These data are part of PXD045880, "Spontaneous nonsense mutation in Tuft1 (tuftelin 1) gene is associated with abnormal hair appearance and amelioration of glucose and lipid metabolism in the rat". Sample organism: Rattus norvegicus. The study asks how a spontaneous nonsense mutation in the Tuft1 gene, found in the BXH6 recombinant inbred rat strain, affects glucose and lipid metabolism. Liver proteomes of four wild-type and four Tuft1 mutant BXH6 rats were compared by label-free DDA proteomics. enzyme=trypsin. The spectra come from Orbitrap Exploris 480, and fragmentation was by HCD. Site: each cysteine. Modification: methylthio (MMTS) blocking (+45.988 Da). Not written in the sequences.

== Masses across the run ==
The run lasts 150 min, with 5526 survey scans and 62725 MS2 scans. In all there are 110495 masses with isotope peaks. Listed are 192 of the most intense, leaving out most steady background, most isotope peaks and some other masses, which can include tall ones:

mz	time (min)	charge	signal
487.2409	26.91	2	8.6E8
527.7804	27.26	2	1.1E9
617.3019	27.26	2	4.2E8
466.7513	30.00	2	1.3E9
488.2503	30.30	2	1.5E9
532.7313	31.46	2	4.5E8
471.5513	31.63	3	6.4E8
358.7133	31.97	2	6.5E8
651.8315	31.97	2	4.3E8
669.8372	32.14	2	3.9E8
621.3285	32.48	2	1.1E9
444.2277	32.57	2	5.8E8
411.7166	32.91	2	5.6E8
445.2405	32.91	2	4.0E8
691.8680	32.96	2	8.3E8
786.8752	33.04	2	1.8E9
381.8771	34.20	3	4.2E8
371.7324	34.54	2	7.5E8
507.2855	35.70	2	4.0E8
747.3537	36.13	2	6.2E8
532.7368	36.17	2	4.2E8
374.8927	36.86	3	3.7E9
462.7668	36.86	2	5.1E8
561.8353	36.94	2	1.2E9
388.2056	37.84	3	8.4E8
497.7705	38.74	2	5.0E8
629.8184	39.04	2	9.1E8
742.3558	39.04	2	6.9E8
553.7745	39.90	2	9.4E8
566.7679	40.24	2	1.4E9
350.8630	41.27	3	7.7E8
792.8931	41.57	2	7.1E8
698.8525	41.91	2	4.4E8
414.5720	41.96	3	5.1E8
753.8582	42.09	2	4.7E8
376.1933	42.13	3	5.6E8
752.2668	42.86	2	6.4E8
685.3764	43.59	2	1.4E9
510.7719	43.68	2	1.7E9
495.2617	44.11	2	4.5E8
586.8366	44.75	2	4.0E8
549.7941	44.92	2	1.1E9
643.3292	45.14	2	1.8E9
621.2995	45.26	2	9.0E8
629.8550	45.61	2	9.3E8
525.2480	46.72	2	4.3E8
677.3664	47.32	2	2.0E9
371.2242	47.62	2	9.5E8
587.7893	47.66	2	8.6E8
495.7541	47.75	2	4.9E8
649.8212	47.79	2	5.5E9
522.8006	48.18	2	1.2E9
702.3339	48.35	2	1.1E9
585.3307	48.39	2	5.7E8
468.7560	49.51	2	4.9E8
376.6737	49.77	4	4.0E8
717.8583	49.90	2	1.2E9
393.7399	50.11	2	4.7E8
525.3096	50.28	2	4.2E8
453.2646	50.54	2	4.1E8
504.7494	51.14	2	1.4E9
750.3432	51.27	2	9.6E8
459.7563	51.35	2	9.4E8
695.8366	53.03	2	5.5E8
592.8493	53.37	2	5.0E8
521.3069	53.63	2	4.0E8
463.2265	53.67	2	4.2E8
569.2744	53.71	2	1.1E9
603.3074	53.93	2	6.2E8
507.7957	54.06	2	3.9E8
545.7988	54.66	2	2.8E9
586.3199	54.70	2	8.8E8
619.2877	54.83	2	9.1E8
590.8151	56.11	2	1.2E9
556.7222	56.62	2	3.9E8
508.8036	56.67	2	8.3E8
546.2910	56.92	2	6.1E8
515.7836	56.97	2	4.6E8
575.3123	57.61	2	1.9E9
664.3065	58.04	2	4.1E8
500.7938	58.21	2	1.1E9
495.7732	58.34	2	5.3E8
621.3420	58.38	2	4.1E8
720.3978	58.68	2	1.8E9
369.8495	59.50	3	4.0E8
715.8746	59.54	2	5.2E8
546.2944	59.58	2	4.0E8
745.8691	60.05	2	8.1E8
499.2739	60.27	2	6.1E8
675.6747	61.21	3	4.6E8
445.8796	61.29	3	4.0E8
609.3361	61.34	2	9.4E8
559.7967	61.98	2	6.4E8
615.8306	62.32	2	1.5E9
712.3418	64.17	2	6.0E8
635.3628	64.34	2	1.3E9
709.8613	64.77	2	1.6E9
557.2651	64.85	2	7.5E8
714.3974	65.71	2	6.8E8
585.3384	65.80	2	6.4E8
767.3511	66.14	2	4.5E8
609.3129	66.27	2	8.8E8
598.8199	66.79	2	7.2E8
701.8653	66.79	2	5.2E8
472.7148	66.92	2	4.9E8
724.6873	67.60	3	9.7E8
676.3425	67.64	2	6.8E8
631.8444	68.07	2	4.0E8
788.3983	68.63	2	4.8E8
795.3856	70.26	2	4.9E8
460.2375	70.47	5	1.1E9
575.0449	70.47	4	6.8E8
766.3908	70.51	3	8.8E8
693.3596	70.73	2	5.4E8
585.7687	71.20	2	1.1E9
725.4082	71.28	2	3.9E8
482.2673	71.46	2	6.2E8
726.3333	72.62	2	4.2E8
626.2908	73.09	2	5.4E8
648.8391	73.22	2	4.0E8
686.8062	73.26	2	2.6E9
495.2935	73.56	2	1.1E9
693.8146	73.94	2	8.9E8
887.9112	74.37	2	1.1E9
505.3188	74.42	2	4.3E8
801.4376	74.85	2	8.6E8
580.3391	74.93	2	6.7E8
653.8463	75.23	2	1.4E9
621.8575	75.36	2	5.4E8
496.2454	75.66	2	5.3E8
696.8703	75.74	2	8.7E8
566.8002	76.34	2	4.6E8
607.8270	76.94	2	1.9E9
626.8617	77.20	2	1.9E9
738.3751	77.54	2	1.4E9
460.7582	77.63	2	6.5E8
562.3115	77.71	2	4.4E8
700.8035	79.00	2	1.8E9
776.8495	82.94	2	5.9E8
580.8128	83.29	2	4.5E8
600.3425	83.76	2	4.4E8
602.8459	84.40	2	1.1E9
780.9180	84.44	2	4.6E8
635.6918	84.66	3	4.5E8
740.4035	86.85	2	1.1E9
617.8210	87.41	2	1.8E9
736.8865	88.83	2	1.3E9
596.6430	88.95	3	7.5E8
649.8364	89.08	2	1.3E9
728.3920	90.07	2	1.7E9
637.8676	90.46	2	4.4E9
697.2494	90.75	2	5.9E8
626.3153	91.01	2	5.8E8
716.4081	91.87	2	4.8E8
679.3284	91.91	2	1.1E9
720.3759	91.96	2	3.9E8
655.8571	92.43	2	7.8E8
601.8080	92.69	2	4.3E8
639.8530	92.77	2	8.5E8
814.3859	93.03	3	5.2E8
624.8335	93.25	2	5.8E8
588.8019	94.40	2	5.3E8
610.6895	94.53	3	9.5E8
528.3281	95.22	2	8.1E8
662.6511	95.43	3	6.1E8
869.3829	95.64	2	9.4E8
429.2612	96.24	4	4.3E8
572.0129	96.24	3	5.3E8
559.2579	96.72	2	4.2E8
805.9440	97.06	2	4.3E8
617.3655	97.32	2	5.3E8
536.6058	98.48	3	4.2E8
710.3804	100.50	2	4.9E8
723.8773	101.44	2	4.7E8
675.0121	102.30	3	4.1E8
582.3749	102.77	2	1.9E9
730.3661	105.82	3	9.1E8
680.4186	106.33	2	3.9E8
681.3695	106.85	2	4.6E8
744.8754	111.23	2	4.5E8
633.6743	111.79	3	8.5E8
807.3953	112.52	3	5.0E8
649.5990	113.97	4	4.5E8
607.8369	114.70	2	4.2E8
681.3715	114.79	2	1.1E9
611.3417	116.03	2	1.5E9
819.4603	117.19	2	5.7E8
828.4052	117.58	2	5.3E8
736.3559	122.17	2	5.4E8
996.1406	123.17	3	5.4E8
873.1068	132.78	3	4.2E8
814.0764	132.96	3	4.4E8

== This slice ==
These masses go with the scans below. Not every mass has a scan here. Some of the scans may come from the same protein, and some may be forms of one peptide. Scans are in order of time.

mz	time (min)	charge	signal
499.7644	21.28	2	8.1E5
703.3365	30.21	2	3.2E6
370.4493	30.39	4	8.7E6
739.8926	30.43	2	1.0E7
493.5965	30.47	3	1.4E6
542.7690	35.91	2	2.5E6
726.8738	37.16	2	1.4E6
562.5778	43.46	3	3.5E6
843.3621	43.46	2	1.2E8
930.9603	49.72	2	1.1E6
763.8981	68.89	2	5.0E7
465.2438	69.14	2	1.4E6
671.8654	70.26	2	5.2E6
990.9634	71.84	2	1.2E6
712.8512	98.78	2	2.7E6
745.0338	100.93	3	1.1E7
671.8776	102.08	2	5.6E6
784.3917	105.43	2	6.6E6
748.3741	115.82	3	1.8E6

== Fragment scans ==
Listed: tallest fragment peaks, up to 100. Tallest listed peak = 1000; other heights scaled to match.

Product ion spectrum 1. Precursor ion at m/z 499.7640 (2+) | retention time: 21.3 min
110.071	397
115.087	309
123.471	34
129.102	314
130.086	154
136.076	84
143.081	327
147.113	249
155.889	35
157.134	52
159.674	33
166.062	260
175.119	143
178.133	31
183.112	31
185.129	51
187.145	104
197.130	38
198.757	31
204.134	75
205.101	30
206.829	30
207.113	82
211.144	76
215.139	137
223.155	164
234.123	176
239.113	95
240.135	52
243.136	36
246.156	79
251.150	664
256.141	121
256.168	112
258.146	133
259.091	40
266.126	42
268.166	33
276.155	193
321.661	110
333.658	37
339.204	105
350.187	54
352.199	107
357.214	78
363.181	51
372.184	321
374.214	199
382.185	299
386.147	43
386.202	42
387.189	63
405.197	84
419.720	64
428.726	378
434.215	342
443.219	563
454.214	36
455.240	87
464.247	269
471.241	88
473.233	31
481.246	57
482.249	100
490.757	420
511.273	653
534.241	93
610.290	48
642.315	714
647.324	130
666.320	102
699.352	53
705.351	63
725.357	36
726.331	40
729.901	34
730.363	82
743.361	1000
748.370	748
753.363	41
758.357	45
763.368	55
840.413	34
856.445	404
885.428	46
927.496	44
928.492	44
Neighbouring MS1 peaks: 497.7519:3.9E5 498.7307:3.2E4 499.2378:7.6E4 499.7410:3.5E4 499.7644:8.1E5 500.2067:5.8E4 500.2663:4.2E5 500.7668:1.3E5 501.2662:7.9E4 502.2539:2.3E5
Plausible peptides:
#1 AALTMHQAR [99%]
Source protein: RUS family member 1 (Rusf1, Q499P8)
Peak identities: 743.361 (y6+), 642.315 (y5+), 511.273 (y4+), 490.757 (prec-H2O++), 856.445 (y7+), 110.071 (Imm-H), 428.726 (y7++), 143.081 (b2+), 372.184 (y6++), 115.087 (a2+), 464.247 (y8++), 374.214 (y3+), 175.119 (y1+), 215.139 (int LT), 256.141 (y4++), 256.168 (b3+), 321.661 (y5++), 339.204 (b4-H2O+), 187.145 (int LT-CO), 455.240 (y8-H2O++), 246.156 (y2+), 357.214 (b4+), 419.720 (y7-H2O++), 157.134 (int AL-CO), 363.181 (y6-H2O++), 185.129 (int AL), 266.126 (int HQ), 753.363 (b7+), 726.331 (y6-NH3+), 197.130 (int LT-H2O), 725.357 (y6-H2O+)

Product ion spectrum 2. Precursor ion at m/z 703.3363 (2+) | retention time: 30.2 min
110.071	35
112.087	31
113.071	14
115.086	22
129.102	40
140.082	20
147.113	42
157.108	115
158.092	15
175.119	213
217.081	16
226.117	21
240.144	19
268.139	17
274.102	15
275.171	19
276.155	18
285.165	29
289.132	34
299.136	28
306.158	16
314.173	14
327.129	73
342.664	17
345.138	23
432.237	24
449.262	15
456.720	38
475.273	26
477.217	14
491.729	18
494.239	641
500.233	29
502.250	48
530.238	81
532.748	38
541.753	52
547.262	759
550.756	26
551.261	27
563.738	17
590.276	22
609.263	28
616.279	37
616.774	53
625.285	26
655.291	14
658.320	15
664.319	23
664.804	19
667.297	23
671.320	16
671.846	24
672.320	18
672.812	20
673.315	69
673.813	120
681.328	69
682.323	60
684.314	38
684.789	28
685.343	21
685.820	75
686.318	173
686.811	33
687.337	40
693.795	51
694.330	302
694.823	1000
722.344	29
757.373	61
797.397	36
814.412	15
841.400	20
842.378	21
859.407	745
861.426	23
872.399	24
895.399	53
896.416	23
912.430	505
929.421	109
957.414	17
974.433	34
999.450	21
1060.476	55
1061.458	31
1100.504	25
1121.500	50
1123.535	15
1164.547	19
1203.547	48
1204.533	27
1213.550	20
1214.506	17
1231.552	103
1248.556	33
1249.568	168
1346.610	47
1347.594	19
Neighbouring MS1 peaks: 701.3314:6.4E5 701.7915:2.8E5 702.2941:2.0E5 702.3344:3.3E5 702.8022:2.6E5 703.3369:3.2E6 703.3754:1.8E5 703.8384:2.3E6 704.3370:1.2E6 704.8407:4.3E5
Plausible peptides:
#1 RQFDHLDSTMR [99%]
Source protein: Formimidoyltransferase-cyclodeaminase (Ftcd, O88618)
Peak identities: 694.823 (prec-NH3++), 547.262 (b4+), 859.407 (y7+), 494.239 (y4+), 912.430 (b7+), 694.330 (prec-H2O++), 175.119 (y1+), 1249.568 (y10+), 157.108 (y1-H2O+), 1231.552 (b10+), 530.238 (b4-NH3+), 895.399 (b7-NH3+), 616.774 (y10-NH3++), 541.753 (b9-H2O++), 1121.500 (y9+), 1203.547 (a10+), 456.720 (b7++), 684.314 (b5+), 616.279 (b10++), 797.397 (b6+), 110.071 (Imm-H), 974.433 (y8+), 289.132 (y2-NH3+), 112.087 (Imm-R-NH3), 285.165 (b2+), 500.233 (b8++), 722.344 (y6+), 609.263 (y5+), 551.261 (b9++ isotope), 625.285 (y10++), 550.756 (b9++), 1100.504 (b9+), 432.237 (b3+), 667.297 (b5-NH3+), 842.378 (y7-NH3+), 999.450 (b8+), 841.400 (y7-H2O+), 1213.550 (b10-H2O+), 491.729 (b8-NH3++), 268.139 (b2-NH3+), 342.664 (b5++), 957.414 (y8-NH3+), 1214.506 (b10-NH3+), 306.158 (y2+), 158.092 (y1-NH3+), 477.217 (y4-NH3+)

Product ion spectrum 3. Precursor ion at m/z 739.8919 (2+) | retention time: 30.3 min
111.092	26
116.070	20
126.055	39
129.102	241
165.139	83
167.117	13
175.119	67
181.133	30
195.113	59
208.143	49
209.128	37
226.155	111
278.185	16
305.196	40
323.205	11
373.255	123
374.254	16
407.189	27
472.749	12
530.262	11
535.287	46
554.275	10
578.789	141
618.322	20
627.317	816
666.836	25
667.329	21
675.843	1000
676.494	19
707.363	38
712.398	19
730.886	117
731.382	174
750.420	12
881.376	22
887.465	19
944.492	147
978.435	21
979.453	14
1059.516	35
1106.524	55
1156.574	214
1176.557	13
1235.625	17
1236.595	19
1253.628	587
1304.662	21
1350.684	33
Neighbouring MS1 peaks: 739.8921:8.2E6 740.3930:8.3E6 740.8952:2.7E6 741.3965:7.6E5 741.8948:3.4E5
Plausible peptides:
#1 KPPPDGHYVDVVR [99%]
Source protein: Glutathione S-transferase alpha-4 (Gsta4, P14942)
Peak identities: 675.843 (y12++), 627.317 (y11++), 1253.628 (y11+), 1156.574 (y10+), 731.382 (prec-NH3++), 944.492 (y8+), 578.789 (y10++), 373.255 (y3+), 730.886 (prec-H2O++), 226.155 (b2+), 175.119 (y1+), 195.113 (int PP), 1106.524 (b10+), 208.143 (b2-H2O+), 535.287 (b5+), 305.196 (b3-H2O+), 209.128 (b2-NH3+), 1059.516 (y9+), 1350.684 (y12+), 407.189 (int PPPD), 666.836 (y12-H2O++), 1304.662 (b12+), 667.329 (y12-NH3++), 1236.595 (y11-NH3+), 887.465 (y7+), 1235.625 (y11-H2O+), 167.117 (int PP-CO), 472.749 (y8++), 750.420 (y6+), 323.205 (b3+), 530.262 (y9++)

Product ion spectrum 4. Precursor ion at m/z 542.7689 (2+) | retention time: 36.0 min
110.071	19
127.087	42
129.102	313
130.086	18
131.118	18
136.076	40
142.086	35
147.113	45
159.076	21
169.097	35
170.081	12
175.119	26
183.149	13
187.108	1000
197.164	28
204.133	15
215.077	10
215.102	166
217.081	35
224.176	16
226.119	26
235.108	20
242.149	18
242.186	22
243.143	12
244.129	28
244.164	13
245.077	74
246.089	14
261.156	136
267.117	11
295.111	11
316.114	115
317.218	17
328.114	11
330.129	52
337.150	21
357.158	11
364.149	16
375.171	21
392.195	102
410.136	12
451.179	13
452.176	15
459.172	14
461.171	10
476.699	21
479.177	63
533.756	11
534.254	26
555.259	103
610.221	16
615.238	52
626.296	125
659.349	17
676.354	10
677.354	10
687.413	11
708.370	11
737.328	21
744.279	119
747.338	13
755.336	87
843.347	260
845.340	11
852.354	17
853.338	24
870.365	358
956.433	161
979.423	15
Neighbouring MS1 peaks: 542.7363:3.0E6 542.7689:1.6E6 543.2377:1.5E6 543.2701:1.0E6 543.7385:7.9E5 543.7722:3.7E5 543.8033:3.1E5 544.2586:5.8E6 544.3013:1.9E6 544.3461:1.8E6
Plausible peptides:
#1 KLVEYCQR [99%]
Source protein: Cytosolic 10-formyltetrahydrofolate dehydrogenase (Aldh1l1, P28037)
Peak identities: 843.347 (y6+), 956.433 (y7+), 744.279 (y5+), 615.238 (y4+), 136.076 (Imm-Y), 175.119 (y1+), 534.254 (prec-NH3++), 242.186 (b2+), 224.176 (b2-H2O+), 452.176 (y3+)
Probable co-eluting peptide: DVDEAYMNK [z=2] - 147.113 (y1+), 215.102 (b2+), 261.156 (y2+), 330.129 (b3+), 392.195 (y3+), 459.172 (b4+), 555.259 (y4+), 626.296 (y5+), 755.336 (y6+), 870.365 (y7+)

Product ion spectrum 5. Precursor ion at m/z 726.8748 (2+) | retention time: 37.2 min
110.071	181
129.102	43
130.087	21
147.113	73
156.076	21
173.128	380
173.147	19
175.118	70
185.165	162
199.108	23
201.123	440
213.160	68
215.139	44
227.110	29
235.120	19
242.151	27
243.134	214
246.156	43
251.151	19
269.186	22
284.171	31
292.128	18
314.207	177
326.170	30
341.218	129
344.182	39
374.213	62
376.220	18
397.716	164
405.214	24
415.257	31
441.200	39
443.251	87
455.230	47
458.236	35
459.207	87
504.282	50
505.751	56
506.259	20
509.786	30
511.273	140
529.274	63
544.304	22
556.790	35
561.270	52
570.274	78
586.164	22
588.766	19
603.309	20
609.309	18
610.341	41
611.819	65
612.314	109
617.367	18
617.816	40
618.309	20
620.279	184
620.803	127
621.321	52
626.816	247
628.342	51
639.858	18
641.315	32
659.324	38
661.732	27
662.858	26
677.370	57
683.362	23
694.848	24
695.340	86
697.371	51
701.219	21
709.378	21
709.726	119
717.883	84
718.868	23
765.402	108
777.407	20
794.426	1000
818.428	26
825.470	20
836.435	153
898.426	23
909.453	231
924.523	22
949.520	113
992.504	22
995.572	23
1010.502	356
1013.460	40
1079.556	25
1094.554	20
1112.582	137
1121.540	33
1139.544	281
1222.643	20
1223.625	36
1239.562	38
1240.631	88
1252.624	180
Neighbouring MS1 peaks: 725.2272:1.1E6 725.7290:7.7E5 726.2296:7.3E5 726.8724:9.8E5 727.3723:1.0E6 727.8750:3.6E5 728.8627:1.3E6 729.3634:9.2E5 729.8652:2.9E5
Plausible peptides:
#1 SILETDPSVHQAR [99%]
Source protein: Tetratricopeptide repeat domain 1 (Ttc1, A0ABK0LFF9)
Peak identities: 794.426 (y7+), 201.123 (b2+), 173.128 (a2+), 1010.502 (y9+), 1139.544 (y10+), 626.816 (y11++), 909.453 (y8+), 243.134 (int LE), 110.071 (Imm-H), 1252.624 (y11+), 314.207 (b3+), 397.716 (y7++), 511.273 (y4+), 443.251 (b4+), 459.207 (int LETD), 570.274 (y10++), 175.118 (y1+), 374.213 (y3+), 505.751 (y9++), 561.270 (y10-H2O++), 697.371 (y6+), 455.230 (y8++), 215.139 (int LE-CO), 246.156 (y2+), 610.341 (y5+), 617.816 (y11-H2O++), 344.182 (int LET), 659.324 (b6+), 1121.540 (y10-H2O+), 641.315 (b6-H2O+), 415.257 (a4+), 326.170 (int LET-H2O), 683.362 (y12++), 544.304 (b5+), 618.309 (y11-NH3++), 777.407 (y7-NH3+)
Probable co-eluting peptide: VIQYLAHVASSHK [z=2] - 147.113 (y1+), 213.160 (b2+), 284.171 (y2+), 341.218 (b3+), 458.236 (y4+), 504.282 (b4+), 529.274 (y5+), 617.367 (b5+), 628.342 (y6+), 765.402 (y7+), 836.435 (y8+), 924.523 (b8+), 949.520 (y9+), 995.572 (b9+), 1112.582 (y10+)

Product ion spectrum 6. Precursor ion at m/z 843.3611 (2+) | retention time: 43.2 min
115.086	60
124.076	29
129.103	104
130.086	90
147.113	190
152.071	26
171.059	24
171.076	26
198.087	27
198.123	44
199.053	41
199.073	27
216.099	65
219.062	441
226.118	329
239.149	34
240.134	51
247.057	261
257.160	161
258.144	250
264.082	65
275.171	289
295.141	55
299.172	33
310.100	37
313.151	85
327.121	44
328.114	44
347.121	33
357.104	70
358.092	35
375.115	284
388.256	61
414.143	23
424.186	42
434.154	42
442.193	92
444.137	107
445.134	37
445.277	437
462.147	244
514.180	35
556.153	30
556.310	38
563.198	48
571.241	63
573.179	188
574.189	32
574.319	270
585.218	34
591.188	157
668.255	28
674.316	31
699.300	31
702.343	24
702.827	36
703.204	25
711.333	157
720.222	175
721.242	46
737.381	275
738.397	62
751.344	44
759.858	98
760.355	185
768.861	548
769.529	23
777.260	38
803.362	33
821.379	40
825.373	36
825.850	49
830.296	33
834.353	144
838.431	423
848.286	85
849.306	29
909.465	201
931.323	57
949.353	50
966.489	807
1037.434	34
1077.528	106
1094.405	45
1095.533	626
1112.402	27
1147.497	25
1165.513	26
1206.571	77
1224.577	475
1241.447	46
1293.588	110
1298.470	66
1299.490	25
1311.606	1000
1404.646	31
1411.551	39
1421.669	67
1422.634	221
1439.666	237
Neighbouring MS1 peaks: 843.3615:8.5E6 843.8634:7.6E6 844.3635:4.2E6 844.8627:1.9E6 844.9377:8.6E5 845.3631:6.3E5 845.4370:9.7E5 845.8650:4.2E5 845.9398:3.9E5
Plausible peptides:
#1 CPQSEEGATYEGIQK [99%]
Source protein: Cytosolic 10-formyltetrahydrofolate dehydrogenase (Aldh1l1, P28037)
Peak identities: 1311.606 (y12+), 966.489 (y9+), 1095.533 (y10+), 768.861 (y14++), 1224.577 (y11+), 219.062 (a2+), 445.277 (y4+), 838.431 (y7+), 226.118 (int PQ), 275.171 (y2+), 375.115 (b3+), 737.381 (y6+), 574.319 (y5+), 247.057 (b2+), 258.144 (y2-NH3+), 462.147 (b4+), 1439.666 (y13+), 1422.634 (y13-NH3+), 909.465 (y8+), 147.113 (y1+), 573.179 (b5-H2O+), 760.355 (y14-NH3++), 257.160 (y2-H2O+), 711.333 (y13-H2O++), 591.188 (b5+), 834.353 (prec-H2O++), 1293.588 (y12-H2O+), 444.137 (b4-H2O+), 1077.528 (y10-H2O+), 129.103 (y1-H2O+), 759.858 (y14-H2O++), 442.193 (int PQSE), 130.086 (y1-NH3+), 848.286 (b8+), 313.151 (int PQS), 1206.571 (y11-H2O+), 357.104 (b3-H2O+), 1298.470 (b12+), 216.099 (int QS), 388.256 (y3+), 931.323 (b9-H2O+), 295.141 (int PQS-H2O), 563.198 (a5+), 1241.447 (b11+), 198.123 (int PQ-CO), 434.154 (a4+), 1411.551 (b13+), 777.260 (b7+), 556.310 (y5-H2O+), 358.092 (b3-NH3+), 299.172 (int GIQ), 347.121 (a3+), 1112.402 (b10+), 198.087 (int QS-H2O), 703.204 (b6-NH3+)

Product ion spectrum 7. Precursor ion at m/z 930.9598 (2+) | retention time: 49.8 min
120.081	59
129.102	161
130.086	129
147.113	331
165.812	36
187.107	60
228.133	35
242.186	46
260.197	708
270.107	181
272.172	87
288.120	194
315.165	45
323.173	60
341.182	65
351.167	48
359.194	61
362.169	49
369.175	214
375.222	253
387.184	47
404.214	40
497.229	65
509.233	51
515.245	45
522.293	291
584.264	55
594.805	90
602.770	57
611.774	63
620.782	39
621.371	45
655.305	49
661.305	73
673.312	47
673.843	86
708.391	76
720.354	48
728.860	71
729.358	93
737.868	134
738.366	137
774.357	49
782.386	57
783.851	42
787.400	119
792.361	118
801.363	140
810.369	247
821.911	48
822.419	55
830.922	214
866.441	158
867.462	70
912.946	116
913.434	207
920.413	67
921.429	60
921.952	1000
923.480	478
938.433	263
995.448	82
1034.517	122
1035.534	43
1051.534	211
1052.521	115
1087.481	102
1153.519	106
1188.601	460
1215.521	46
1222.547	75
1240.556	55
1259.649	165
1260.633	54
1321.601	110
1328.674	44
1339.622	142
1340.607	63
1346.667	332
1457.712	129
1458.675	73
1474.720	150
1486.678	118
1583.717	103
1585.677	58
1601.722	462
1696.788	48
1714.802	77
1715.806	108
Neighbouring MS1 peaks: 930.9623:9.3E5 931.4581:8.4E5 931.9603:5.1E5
Plausible peptides:
#1 EASVQSAHQGGTSVFDLK [99%]
Source protein: Solute carrier family 22 member 18 (Slc67a1, Q6AY78)
Peak identities: 921.952 (prec-H2O++), 260.197 (y2+), 923.480 (y9+), 1601.722 (b16+), 1188.601 (y11+), 1346.667 (y13+), 147.113 (y1+), 522.293 (y4+), 938.433 (b9+), 375.222 (y3+), 810.369 (b8+), 369.175 (b4-H2O+), 830.922 (y16++), 1051.534 (y10+), 288.120 (b3+), 270.107 (b3-H2O+), 1259.649 (y12+), 129.102 (y1-H2O+), 866.441 (y17++), 1474.720 (y14+), 1339.622 (b14+), 801.363 (b16++), 738.366 (y14++ isotope), 737.868 (y14++), 130.086 (y1-NH3+), 1457.712 (y14-NH3+), 1034.517 (y10-NH3+), 787.400 (y15++), 1486.678 (b15+), 792.361 (b8-H2O+), 1321.601 (b14-H2O+), 1715.806 (b17+ isotope), 1153.519 (b12+), 1583.717 (b16-H2O+), 729.358 (y14-NH3++), 594.805 (y11++), 673.843 (y13++), 995.448 (b10+), 1714.802 (b17+), 708.391 (y6+), 1222.547 (b13-H2O+), 661.305 (b14-H2O++), 728.860 (y14-H2O++), 920.413 (b9-H2O+), 497.229 (b5-H2O+), 611.774 (b13-H2O++), 359.194 (a4+), 187.107 (int SV), 120.081 (Imm-F), 584.264 (b6-H2O+), 822.419 (y16-NH3++), 1240.556 (b13+), 655.305 (b7-H2O+), 362.169 (int VFD), 1696.788 (b17-H2O+), 821.911 (y16-H2O++), 387.184 (b4+), 673.312 (b7+), 242.186 (y2-H2O+), 315.165 (int SVQ), 515.245 (b5+), 621.371 (y5+), 1328.674 (y13-H2O+), 620.782 (b13++), 228.133 (int VQ)

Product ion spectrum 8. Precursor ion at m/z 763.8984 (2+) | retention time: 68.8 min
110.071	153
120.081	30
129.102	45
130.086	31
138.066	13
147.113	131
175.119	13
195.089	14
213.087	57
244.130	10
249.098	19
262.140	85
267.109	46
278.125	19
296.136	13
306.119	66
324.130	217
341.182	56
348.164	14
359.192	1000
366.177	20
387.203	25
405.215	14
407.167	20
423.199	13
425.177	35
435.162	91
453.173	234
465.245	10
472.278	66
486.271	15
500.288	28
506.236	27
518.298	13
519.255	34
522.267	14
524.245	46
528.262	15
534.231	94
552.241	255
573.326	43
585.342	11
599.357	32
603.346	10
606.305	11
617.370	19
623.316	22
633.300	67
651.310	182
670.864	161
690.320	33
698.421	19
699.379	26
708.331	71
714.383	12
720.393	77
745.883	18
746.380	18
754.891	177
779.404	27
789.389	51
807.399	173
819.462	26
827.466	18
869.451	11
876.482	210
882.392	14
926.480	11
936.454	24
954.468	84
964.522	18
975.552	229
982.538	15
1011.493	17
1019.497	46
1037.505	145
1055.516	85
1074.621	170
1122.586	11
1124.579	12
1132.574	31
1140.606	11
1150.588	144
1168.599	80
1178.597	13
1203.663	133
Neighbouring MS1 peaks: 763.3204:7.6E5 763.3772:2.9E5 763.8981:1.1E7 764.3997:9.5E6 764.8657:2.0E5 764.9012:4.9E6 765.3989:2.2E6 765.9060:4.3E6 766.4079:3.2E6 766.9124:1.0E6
Plausible peptides:
#1 EGHEVVGVFTIPDK [99%]
Source protein: Cytosolic 10-formyltetrahydrofolate dehydrogenase (Aldh1l1, P28037)
Peak identities: 359.192 (y3+), 552.241 (b5+), 453.173 (b4+), 975.552 (y9+), 324.130 (b3+), 876.482 (y8+), 651.310 (b6+), 754.891 (prec-H2O++), 807.399 (b8+), 1074.621 (y10+), 670.864 (y12++), 110.071 (Imm-H), 1037.505 (b10-H2O+), 1150.588 (b11-H2O+), 1203.663 (y11+), 147.113 (y1+), 534.231 (b5-H2O+), 435.162 (b4-H2O+), 262.140 (y2+), 1055.516 (b10+), 954.468 (b9+), 1168.599 (b11+), 720.393 (y6+), 708.331 (b7+), 633.300 (b6-H2O+), 472.278 (y4+), 306.119 (b3-H2O+), 213.087 (int PD), 341.182 (y3-H2O+), 789.389 (b8-H2O+), 267.109 (int HE), 524.245 (a5+), 129.102 (y1-H2O+), 573.326 (y5+), 425.177 (a4+), 519.255 (b10-H2O++), 690.320 (b7-H2O+), 130.086 (y1-NH3+), 120.081 (Imm-F), 779.404 (a8+), 699.379 (y13++), 819.462 (y7+), 936.454 (b9-H2O+), 623.316 (a6+), 366.177 (int HEV), 249.098 (int HE-H2O), 528.262 (b10++), 405.215 (int GVFT), 195.089 (int GH), 348.164 (int HEV-H2O), 423.199 (int GHEV), 296.136 (a3+), 1140.606 (a11+), 244.130 (y2-H2O+), 465.245 (int HEVV)

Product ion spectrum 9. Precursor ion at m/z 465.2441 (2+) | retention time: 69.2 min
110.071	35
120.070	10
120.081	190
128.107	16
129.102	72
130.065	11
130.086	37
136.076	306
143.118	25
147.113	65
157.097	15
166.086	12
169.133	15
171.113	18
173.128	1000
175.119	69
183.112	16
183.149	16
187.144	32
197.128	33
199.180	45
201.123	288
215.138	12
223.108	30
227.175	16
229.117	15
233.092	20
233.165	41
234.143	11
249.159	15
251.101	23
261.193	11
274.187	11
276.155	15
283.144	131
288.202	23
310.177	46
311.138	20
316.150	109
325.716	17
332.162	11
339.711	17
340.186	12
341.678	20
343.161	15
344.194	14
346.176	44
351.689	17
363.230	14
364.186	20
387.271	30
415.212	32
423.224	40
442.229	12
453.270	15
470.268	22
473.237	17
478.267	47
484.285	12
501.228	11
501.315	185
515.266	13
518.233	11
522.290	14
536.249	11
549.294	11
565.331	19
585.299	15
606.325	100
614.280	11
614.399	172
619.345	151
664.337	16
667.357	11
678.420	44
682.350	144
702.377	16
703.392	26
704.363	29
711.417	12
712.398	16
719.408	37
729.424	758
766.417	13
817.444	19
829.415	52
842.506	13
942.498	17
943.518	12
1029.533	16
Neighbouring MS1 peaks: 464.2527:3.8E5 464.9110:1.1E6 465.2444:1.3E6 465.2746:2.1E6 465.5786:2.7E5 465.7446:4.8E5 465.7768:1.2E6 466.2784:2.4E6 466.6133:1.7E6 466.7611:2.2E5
Plausible peptides:
#1 YFPVFEK [99%]
Source protein: Glutathione S-transferase alpha-4 (Gsta4, P14942)
Peak identities: 136.076 (Imm-Y), 120.081 (Imm-F), 619.345 (y5+), 283.144 (a2+), 129.102 (y1-H2O+), 147.113 (y1+), 310.177 (y5++), 423.224 (y3+), 130.086 (y1-NH3+), 311.138 (b2+), 276.155 (y2+), 522.290 (y4+), 766.417 (y6+)

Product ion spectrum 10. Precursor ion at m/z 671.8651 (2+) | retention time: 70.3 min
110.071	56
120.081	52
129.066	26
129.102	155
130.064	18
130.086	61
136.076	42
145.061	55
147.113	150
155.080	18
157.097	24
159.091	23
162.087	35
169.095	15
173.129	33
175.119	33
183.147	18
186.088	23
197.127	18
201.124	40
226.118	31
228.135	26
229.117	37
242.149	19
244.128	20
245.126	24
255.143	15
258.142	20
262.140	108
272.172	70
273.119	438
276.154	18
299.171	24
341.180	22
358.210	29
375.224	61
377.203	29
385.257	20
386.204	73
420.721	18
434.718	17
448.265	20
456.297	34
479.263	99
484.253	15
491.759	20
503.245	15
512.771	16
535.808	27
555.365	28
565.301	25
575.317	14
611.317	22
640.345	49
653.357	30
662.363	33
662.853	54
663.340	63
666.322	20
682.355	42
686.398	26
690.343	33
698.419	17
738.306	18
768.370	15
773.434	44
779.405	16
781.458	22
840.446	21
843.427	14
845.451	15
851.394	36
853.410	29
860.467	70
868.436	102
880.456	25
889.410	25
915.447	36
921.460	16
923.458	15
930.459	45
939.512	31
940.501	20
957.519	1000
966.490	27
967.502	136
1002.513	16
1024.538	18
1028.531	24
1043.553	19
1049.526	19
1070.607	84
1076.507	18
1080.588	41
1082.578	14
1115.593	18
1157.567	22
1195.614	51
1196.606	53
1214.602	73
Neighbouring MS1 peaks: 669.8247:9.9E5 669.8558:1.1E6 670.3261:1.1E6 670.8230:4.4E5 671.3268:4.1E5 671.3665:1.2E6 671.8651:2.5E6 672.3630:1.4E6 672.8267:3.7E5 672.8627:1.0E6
Plausible peptides:
#1 SGQLPSSMVALPR [99%]
Source protein: Solute carrier family 22 member 18 (Slc67a1, Q6AY78)
Peak identities: 957.519 (y9+), 273.119 (b3+), 479.263 (y9++), 1070.607 (y10+), 386.204 (b4+), 860.467 (y8+), 272.172 (y2+), 663.340 (prec-NH3++), 145.061 (b2+), 662.853 (prec-H2O++), 773.434 (y7+), 456.297 (y4+), 175.119 (y1+), 939.512 (y9-H2O+), 358.210 (a4+), 555.365 (y5+), 535.808 (y10++), 686.398 (y6+), 245.126 (a3+), 299.171 (int GQL), 186.088 (int GQ), 940.501 (y9-NH3+), 385.257 (y3+), 242.149 (int QL), 255.143 (y2-NH3+)

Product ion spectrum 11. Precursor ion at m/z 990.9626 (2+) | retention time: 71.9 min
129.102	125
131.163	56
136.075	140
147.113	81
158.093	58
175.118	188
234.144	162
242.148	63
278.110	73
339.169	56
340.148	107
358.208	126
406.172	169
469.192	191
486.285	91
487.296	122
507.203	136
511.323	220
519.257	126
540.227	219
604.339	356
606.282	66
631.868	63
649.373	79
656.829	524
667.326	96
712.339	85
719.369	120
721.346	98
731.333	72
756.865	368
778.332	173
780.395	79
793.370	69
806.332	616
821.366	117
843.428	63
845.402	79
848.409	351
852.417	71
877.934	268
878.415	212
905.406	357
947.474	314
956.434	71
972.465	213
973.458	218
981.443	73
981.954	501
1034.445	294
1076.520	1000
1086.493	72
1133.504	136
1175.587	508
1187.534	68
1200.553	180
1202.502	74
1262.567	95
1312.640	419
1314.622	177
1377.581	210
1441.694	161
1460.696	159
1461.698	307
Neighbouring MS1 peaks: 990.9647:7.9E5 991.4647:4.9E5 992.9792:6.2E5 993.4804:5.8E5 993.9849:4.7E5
Plausible peptides:
#1 (pyro)-QDLEAEHVEVEDTTLNR [99%]
Source protein: BolA-like protein 2 (Bola2, D4A9P7)
Peak identities: 1076.520 (y9+), 806.332 (b7+), 656.829 (y11++), 1175.587 (y10+), 981.954 (prec-H2O++), 1312.640 (y11+), 756.865 (y13++), 905.406 (b8+), 604.339 (y5+), 848.409 (y7+), 947.474 (y8+), 1034.445 (b9+), 877.934 (y15++), 540.227 (b5+), 1377.581 (b12+), 469.192 (b4+), 175.118 (y1+), 778.332 (a7+), 1441.694 (y12+), 1133.504 (b10+), 719.369 (y6+), 340.148 (b3+), 721.346 (y12++), 1262.567 (b11+), 712.339 (y12-H2O++), 158.093 (y1-NH3+)

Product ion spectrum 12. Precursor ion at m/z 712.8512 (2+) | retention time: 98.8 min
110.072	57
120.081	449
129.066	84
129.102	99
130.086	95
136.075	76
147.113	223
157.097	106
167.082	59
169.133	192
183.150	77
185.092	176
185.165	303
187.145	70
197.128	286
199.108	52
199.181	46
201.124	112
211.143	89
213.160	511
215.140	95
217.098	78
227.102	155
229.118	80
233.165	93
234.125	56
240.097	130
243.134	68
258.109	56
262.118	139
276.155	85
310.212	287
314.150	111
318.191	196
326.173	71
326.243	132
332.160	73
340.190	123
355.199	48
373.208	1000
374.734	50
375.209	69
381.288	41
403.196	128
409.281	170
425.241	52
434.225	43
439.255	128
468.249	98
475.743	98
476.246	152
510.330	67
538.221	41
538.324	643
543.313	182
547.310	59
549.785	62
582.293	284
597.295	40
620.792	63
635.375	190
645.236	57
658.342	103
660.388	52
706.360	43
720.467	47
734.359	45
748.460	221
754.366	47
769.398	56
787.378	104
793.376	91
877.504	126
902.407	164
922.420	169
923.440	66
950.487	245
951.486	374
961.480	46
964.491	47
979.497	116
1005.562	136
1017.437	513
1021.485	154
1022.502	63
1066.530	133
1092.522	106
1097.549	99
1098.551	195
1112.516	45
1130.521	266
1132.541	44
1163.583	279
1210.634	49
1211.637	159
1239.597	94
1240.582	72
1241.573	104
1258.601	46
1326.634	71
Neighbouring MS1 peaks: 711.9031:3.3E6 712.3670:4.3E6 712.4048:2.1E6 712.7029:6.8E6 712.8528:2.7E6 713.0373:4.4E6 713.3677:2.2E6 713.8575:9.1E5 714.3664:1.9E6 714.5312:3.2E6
Plausible peptides:
#1 FNPSGCLLLASEK [90%]
Source protein: FAD-dependent oxidoreductase domain-containing protein 1 (Foxred1, A6JYJ8)
Peak identities: 120.081 (Imm-F), 582.293 (y11++), 1163.583 (y11+), 147.113 (y1+), 262.118 (b2+), 1066.530 (y10+), 979.497 (y9+), 129.102 (y1-H2O+), 130.086 (y1-NH3+), 276.155 (y2+), 547.310 (y5+), 234.125 (a2+), 660.388 (y6+), 961.480 (y9-H2O+), 434.225 (y4+)

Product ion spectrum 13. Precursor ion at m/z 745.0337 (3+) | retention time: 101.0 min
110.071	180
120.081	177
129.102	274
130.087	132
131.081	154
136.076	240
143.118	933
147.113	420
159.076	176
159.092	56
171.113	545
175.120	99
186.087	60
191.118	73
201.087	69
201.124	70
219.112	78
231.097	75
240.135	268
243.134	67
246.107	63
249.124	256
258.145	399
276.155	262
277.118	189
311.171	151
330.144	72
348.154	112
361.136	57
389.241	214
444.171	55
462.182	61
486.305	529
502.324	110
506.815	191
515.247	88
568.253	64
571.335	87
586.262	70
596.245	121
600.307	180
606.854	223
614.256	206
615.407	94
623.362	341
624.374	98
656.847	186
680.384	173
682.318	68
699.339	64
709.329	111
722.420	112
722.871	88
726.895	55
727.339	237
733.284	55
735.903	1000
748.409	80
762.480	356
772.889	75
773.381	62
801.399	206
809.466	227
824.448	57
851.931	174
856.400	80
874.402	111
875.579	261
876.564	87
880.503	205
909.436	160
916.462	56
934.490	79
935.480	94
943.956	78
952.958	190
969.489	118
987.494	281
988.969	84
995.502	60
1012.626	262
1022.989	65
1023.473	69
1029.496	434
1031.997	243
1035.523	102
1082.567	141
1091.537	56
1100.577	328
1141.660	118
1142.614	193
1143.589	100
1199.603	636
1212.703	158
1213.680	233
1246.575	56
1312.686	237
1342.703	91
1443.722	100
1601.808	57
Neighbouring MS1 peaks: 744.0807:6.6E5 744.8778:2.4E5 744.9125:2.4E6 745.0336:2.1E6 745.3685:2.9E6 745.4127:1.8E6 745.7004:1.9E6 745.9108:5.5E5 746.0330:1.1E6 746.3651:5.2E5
Plausible peptides:
#1 AVSASDTGTMLGLCASVHPLTR [99%]
Source protein: Solute carrier family 22 member 18 (Slc67a1, Q6AY78)
Peak identities: 143.118 (a2+), 1199.603 (y11+), 171.113 (b2+), 486.305 (y4+), 1029.496 (y9+), 258.145 (b3+), 623.362 (y5+), 240.135 (b3-H2O+), 1031.997 (y20++), 1312.686 (y12+), 809.466 (y7+), 801.399 (y15++), 880.503 (y8+), 952.958 (y18++), 656.847 (y12++), 600.307 (y11++), 110.071 (Imm-H), 159.076 (int SA), 851.931 (y16++), 909.436 (y17++), 131.081 (int SA-CO), 311.171 (b4-H2O+), 722.420 (y6+), 874.402 (b18++), 1443.722 (y13+), 175.120 (y1+), 515.247 (y9++), 943.956 (y18-H2O++), 772.889 (y14++), 1023.473 (y20-NH3++), 1022.989 (y20-H2O++), 246.107 (int SAS), 361.136 (int SASD), 1601.808 (y15+)
Probable co-eluting peptide: EFAEHIFLLLEK [z=2] - 147.113 (y1+), 276.155 (y2+), 277.118 (b2+), 348.154 (b3+), 389.241 (y3+), 502.324 (y4+), 614.256 (b5+), 615.407 (y5+), 727.339 (b6+), 762.480 (y6+), 987.494 (b8+), 1100.577 (b9+), 1141.660 (y9+), 1212.703 (y10+), 1342.703 (b11+)

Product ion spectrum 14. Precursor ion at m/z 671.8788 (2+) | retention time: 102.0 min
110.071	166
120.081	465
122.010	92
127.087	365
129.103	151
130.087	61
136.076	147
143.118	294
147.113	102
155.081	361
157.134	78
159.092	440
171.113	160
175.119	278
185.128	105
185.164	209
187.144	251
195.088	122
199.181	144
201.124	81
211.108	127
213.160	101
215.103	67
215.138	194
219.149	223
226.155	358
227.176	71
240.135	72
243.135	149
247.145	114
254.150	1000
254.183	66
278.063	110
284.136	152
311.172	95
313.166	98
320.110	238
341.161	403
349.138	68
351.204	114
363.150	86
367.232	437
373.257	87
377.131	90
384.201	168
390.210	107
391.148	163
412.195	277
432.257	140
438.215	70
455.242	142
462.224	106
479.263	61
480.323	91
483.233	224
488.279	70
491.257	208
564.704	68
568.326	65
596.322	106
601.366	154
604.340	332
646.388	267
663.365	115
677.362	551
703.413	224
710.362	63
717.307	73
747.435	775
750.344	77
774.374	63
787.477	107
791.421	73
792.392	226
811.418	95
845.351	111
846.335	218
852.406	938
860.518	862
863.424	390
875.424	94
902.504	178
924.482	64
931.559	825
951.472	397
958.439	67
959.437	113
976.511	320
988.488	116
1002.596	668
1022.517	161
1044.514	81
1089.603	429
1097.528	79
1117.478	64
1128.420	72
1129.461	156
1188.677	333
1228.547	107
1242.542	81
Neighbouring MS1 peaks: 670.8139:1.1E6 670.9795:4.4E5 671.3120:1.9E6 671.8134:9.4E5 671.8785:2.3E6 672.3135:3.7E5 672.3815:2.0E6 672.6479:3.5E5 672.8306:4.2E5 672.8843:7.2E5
Plausible peptides:
#1 GPWAALTTLSGLR [99%]
Source protein: RUS family member 1 (Rusf1, Q499P8)
Peak identities: 860.518 (y8+), 931.559 (y9+), 747.435 (y7+), 1002.596 (y10+), 159.092 (Imm-W), 341.161 (b3+), 127.087 (a2+), 155.081 (b2+), 1188.677 (y11+), 175.119 (y1+), 412.195 (b4+), 646.388 (y6+), 483.233 (b5+), 384.201 (a4+), 455.242 (a5+), 432.257 (y4+), 663.365 (prec-NH3++), 596.322 (b6+), 313.166 (a3+), 568.326 (a6+)
Probable co-eluting peptide: LGCAVCVLTGASR [z=2] - 171.113 (b2+), 320.110 (b3+), 390.210 (y4+), 391.148 (b4+), 491.257 (y5+), 604.340 (y6+), 703.413 (y7+), 852.406 (y8+), 951.472 (y9+), 1022.517 (y10+)

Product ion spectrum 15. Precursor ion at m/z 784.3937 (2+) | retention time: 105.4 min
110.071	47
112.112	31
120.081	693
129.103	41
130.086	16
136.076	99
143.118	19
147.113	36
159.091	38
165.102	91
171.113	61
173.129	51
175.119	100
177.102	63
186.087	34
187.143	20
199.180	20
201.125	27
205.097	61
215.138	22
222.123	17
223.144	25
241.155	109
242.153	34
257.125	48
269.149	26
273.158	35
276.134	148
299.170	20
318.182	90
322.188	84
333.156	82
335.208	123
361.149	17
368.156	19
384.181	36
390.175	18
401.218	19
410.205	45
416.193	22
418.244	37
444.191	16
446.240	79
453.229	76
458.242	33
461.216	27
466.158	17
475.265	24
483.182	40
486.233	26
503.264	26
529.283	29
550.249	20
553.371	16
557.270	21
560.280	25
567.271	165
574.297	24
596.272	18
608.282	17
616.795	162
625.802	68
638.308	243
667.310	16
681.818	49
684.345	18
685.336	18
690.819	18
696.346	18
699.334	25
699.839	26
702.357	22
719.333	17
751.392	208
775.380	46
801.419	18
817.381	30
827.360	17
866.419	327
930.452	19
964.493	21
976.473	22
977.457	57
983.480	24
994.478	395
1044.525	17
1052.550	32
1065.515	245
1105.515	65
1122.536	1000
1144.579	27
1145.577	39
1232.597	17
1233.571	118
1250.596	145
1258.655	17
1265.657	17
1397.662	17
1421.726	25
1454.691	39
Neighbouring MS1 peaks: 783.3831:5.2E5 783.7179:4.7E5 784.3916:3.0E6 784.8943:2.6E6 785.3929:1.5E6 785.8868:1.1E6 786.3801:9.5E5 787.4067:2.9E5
Plausible peptides:
#1 LGFQGAQDLANMFR [99%]
Source protein: NmrA-like family domain-containing protein 1 (Fragments) (Nmral1, P86172)
Peak identities: 1122.536 (y10+), 120.081 (Imm-F), 994.478 (y8+), 866.419 (y7+), 1065.515 (y9+), 638.308 (y5+), 751.392 (y6+), 567.271 (y4+), 616.795 (y11-H2O++), 276.134 (int FQ), 1250.596 (y11+), 1233.571 (y11-NH3+), 175.119 (y1+), 318.182 (b3+), 322.188 (y2+), 333.156 (int GFQ), 446.240 (b4+), 453.229 (y3+), 625.802 (y11++), 1105.515 (y10-NH3+), 177.102 (int GF-CO), 205.097 (int GF), 171.113 (b2+), 977.457 (y8-NH3+), 257.125 (int QGA), 775.380 (prec-H2O++), 1454.691 (y13+), 418.244 (a4+), 186.087 (int QG), 817.381 (b8+), 503.264 (b5+), 486.233 (b5-NH3+), 699.839 (y12++ isotope), 699.334 (y12++), 574.297 (b6+), 475.265 (a5+), 702.357 (b7+), 976.473 (y8-H2O+), 557.270 (b6-NH3+), 299.170 (int LAN), 550.249 (y4-NH3+), 143.118 (a2+), 690.819 (y12-NH3++), 684.345 (b7-H2O+), 685.336 (b7-NH3+), 390.175 (int GFQG), 1397.662 (y12+), 719.333 (y13-NH3++)

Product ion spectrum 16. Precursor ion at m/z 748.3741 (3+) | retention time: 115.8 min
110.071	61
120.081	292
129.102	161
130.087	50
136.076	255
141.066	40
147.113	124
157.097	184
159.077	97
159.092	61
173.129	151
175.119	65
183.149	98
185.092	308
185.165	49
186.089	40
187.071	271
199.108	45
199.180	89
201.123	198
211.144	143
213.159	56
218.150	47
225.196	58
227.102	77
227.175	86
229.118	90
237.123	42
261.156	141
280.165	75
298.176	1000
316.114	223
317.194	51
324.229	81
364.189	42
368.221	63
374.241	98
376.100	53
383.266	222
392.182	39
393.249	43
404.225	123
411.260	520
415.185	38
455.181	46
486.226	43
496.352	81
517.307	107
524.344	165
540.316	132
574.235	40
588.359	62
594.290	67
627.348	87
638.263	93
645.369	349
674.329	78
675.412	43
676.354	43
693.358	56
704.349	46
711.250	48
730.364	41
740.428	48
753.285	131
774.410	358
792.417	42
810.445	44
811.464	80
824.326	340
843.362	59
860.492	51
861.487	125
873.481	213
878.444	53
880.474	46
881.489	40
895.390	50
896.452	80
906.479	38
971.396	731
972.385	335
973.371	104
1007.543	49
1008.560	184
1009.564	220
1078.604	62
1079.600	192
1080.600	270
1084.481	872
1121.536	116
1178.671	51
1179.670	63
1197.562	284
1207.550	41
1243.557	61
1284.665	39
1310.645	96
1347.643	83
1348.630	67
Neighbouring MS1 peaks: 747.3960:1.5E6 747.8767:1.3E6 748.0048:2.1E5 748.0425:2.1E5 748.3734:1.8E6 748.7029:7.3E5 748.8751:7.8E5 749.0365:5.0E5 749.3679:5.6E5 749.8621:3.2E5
Plausible peptides:
#1 TVYTFVGQPECVVEGALSAAR [90%]
Source protein: Formimidoyltransferase-cyclodeaminase (Ftcd, O88618)
Peak identities: 774.410 (y8+), 645.369 (y7+), 120.081 (Imm-F), 136.076 (Imm-Y), 873.481 (y9+), 201.123 (b2+), 173.129 (a2+), 404.225 (y4+), 1121.536 (y11+), 517.307 (y5+), 1347.643 (y13+), 896.452 (b8+), 674.329 (y13++), 594.290 (b5-H2O+), 175.119 (y1+), 693.358 (b6-H2O+), 878.444 (b8-H2O+), 376.100 (int PEC), 317.194 (y3+), 364.189 (b3+), 574.235 (int PECVV)

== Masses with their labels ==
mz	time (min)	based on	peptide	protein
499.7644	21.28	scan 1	AALTMHQAR	Rusf1
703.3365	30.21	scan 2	RQFDHLDSTMR	Ftcd
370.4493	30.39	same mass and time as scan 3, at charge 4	KPPPDGHYVDVVR	Gsta4
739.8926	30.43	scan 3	KPPPDGHYVDVVR	Gsta4
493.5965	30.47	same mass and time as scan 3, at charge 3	KPPPDGHYVDVVR	Gsta4
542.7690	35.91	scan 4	KLVEYCQR	Aldh1l1
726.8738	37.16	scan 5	SILETDPSVHQAR	Ttc1
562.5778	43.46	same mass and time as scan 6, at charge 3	CPQSEEGATYEGIQK	Aldh1l1
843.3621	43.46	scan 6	CPQSEEGATYEGIQK	Aldh1l1
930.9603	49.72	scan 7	EASVQSAHQGGTSVFDLK	Slc67a1
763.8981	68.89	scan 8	EGHEVVGVFTIPDK	Aldh1l1
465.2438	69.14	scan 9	YFPVFEK	Gsta4
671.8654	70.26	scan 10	SGQLPSSMVALPR	Slc67a1
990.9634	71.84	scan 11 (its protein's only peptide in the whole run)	(pyro)-QDLEAEHVEVEDTTLNR	Bola2 (rests on one peptide)
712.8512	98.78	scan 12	FNPSGCLLLASEK	Foxred1
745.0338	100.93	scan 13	AVSASDTGTMLGLCASVHPLTR	Slc67a1
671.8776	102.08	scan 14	GPWAALTTLSGLR	Rusf1
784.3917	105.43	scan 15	LGFQGAQDLANMFR	Nmral1
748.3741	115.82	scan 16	TVYTFVGQPECVVEGALSAAR	Ftcd

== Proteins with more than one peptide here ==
- Scans 1 and 14: 2 peptides of RUS family member 1 (Rusf1, Q499P8). These scans cover residues 60-72 and 210-218 of its 466 residues.
- Scans 2 and 16: 2 peptides of Formimidoyltransferase-cyclodeaminase (Ftcd, O88618). These scans cover residues 47-67 and 382-392 of its 541 residues.
- Scans 3 and 9: 2 peptides of Glutathione S-transferase alpha-4 (Gsta4, P14942). These scans cover residues 132-138 and 205-217 of its 222 residues.
- Scans 4, 6 and 8: 3 peptides of Cytosolic 10-formyltetrahydrofolate dehydrogenase (Aldh1l1, P28037). These scans cover residues 22-35, 191-205 and 757-764 of its 902 residues.
- Scans 7, 10 and 13: 3 peptides of Solute carrier family 22 member 18 (Slc67a1, Q6AY78). These scans cover residues 2-14, 200-217 and 344-365 of its 412 residues.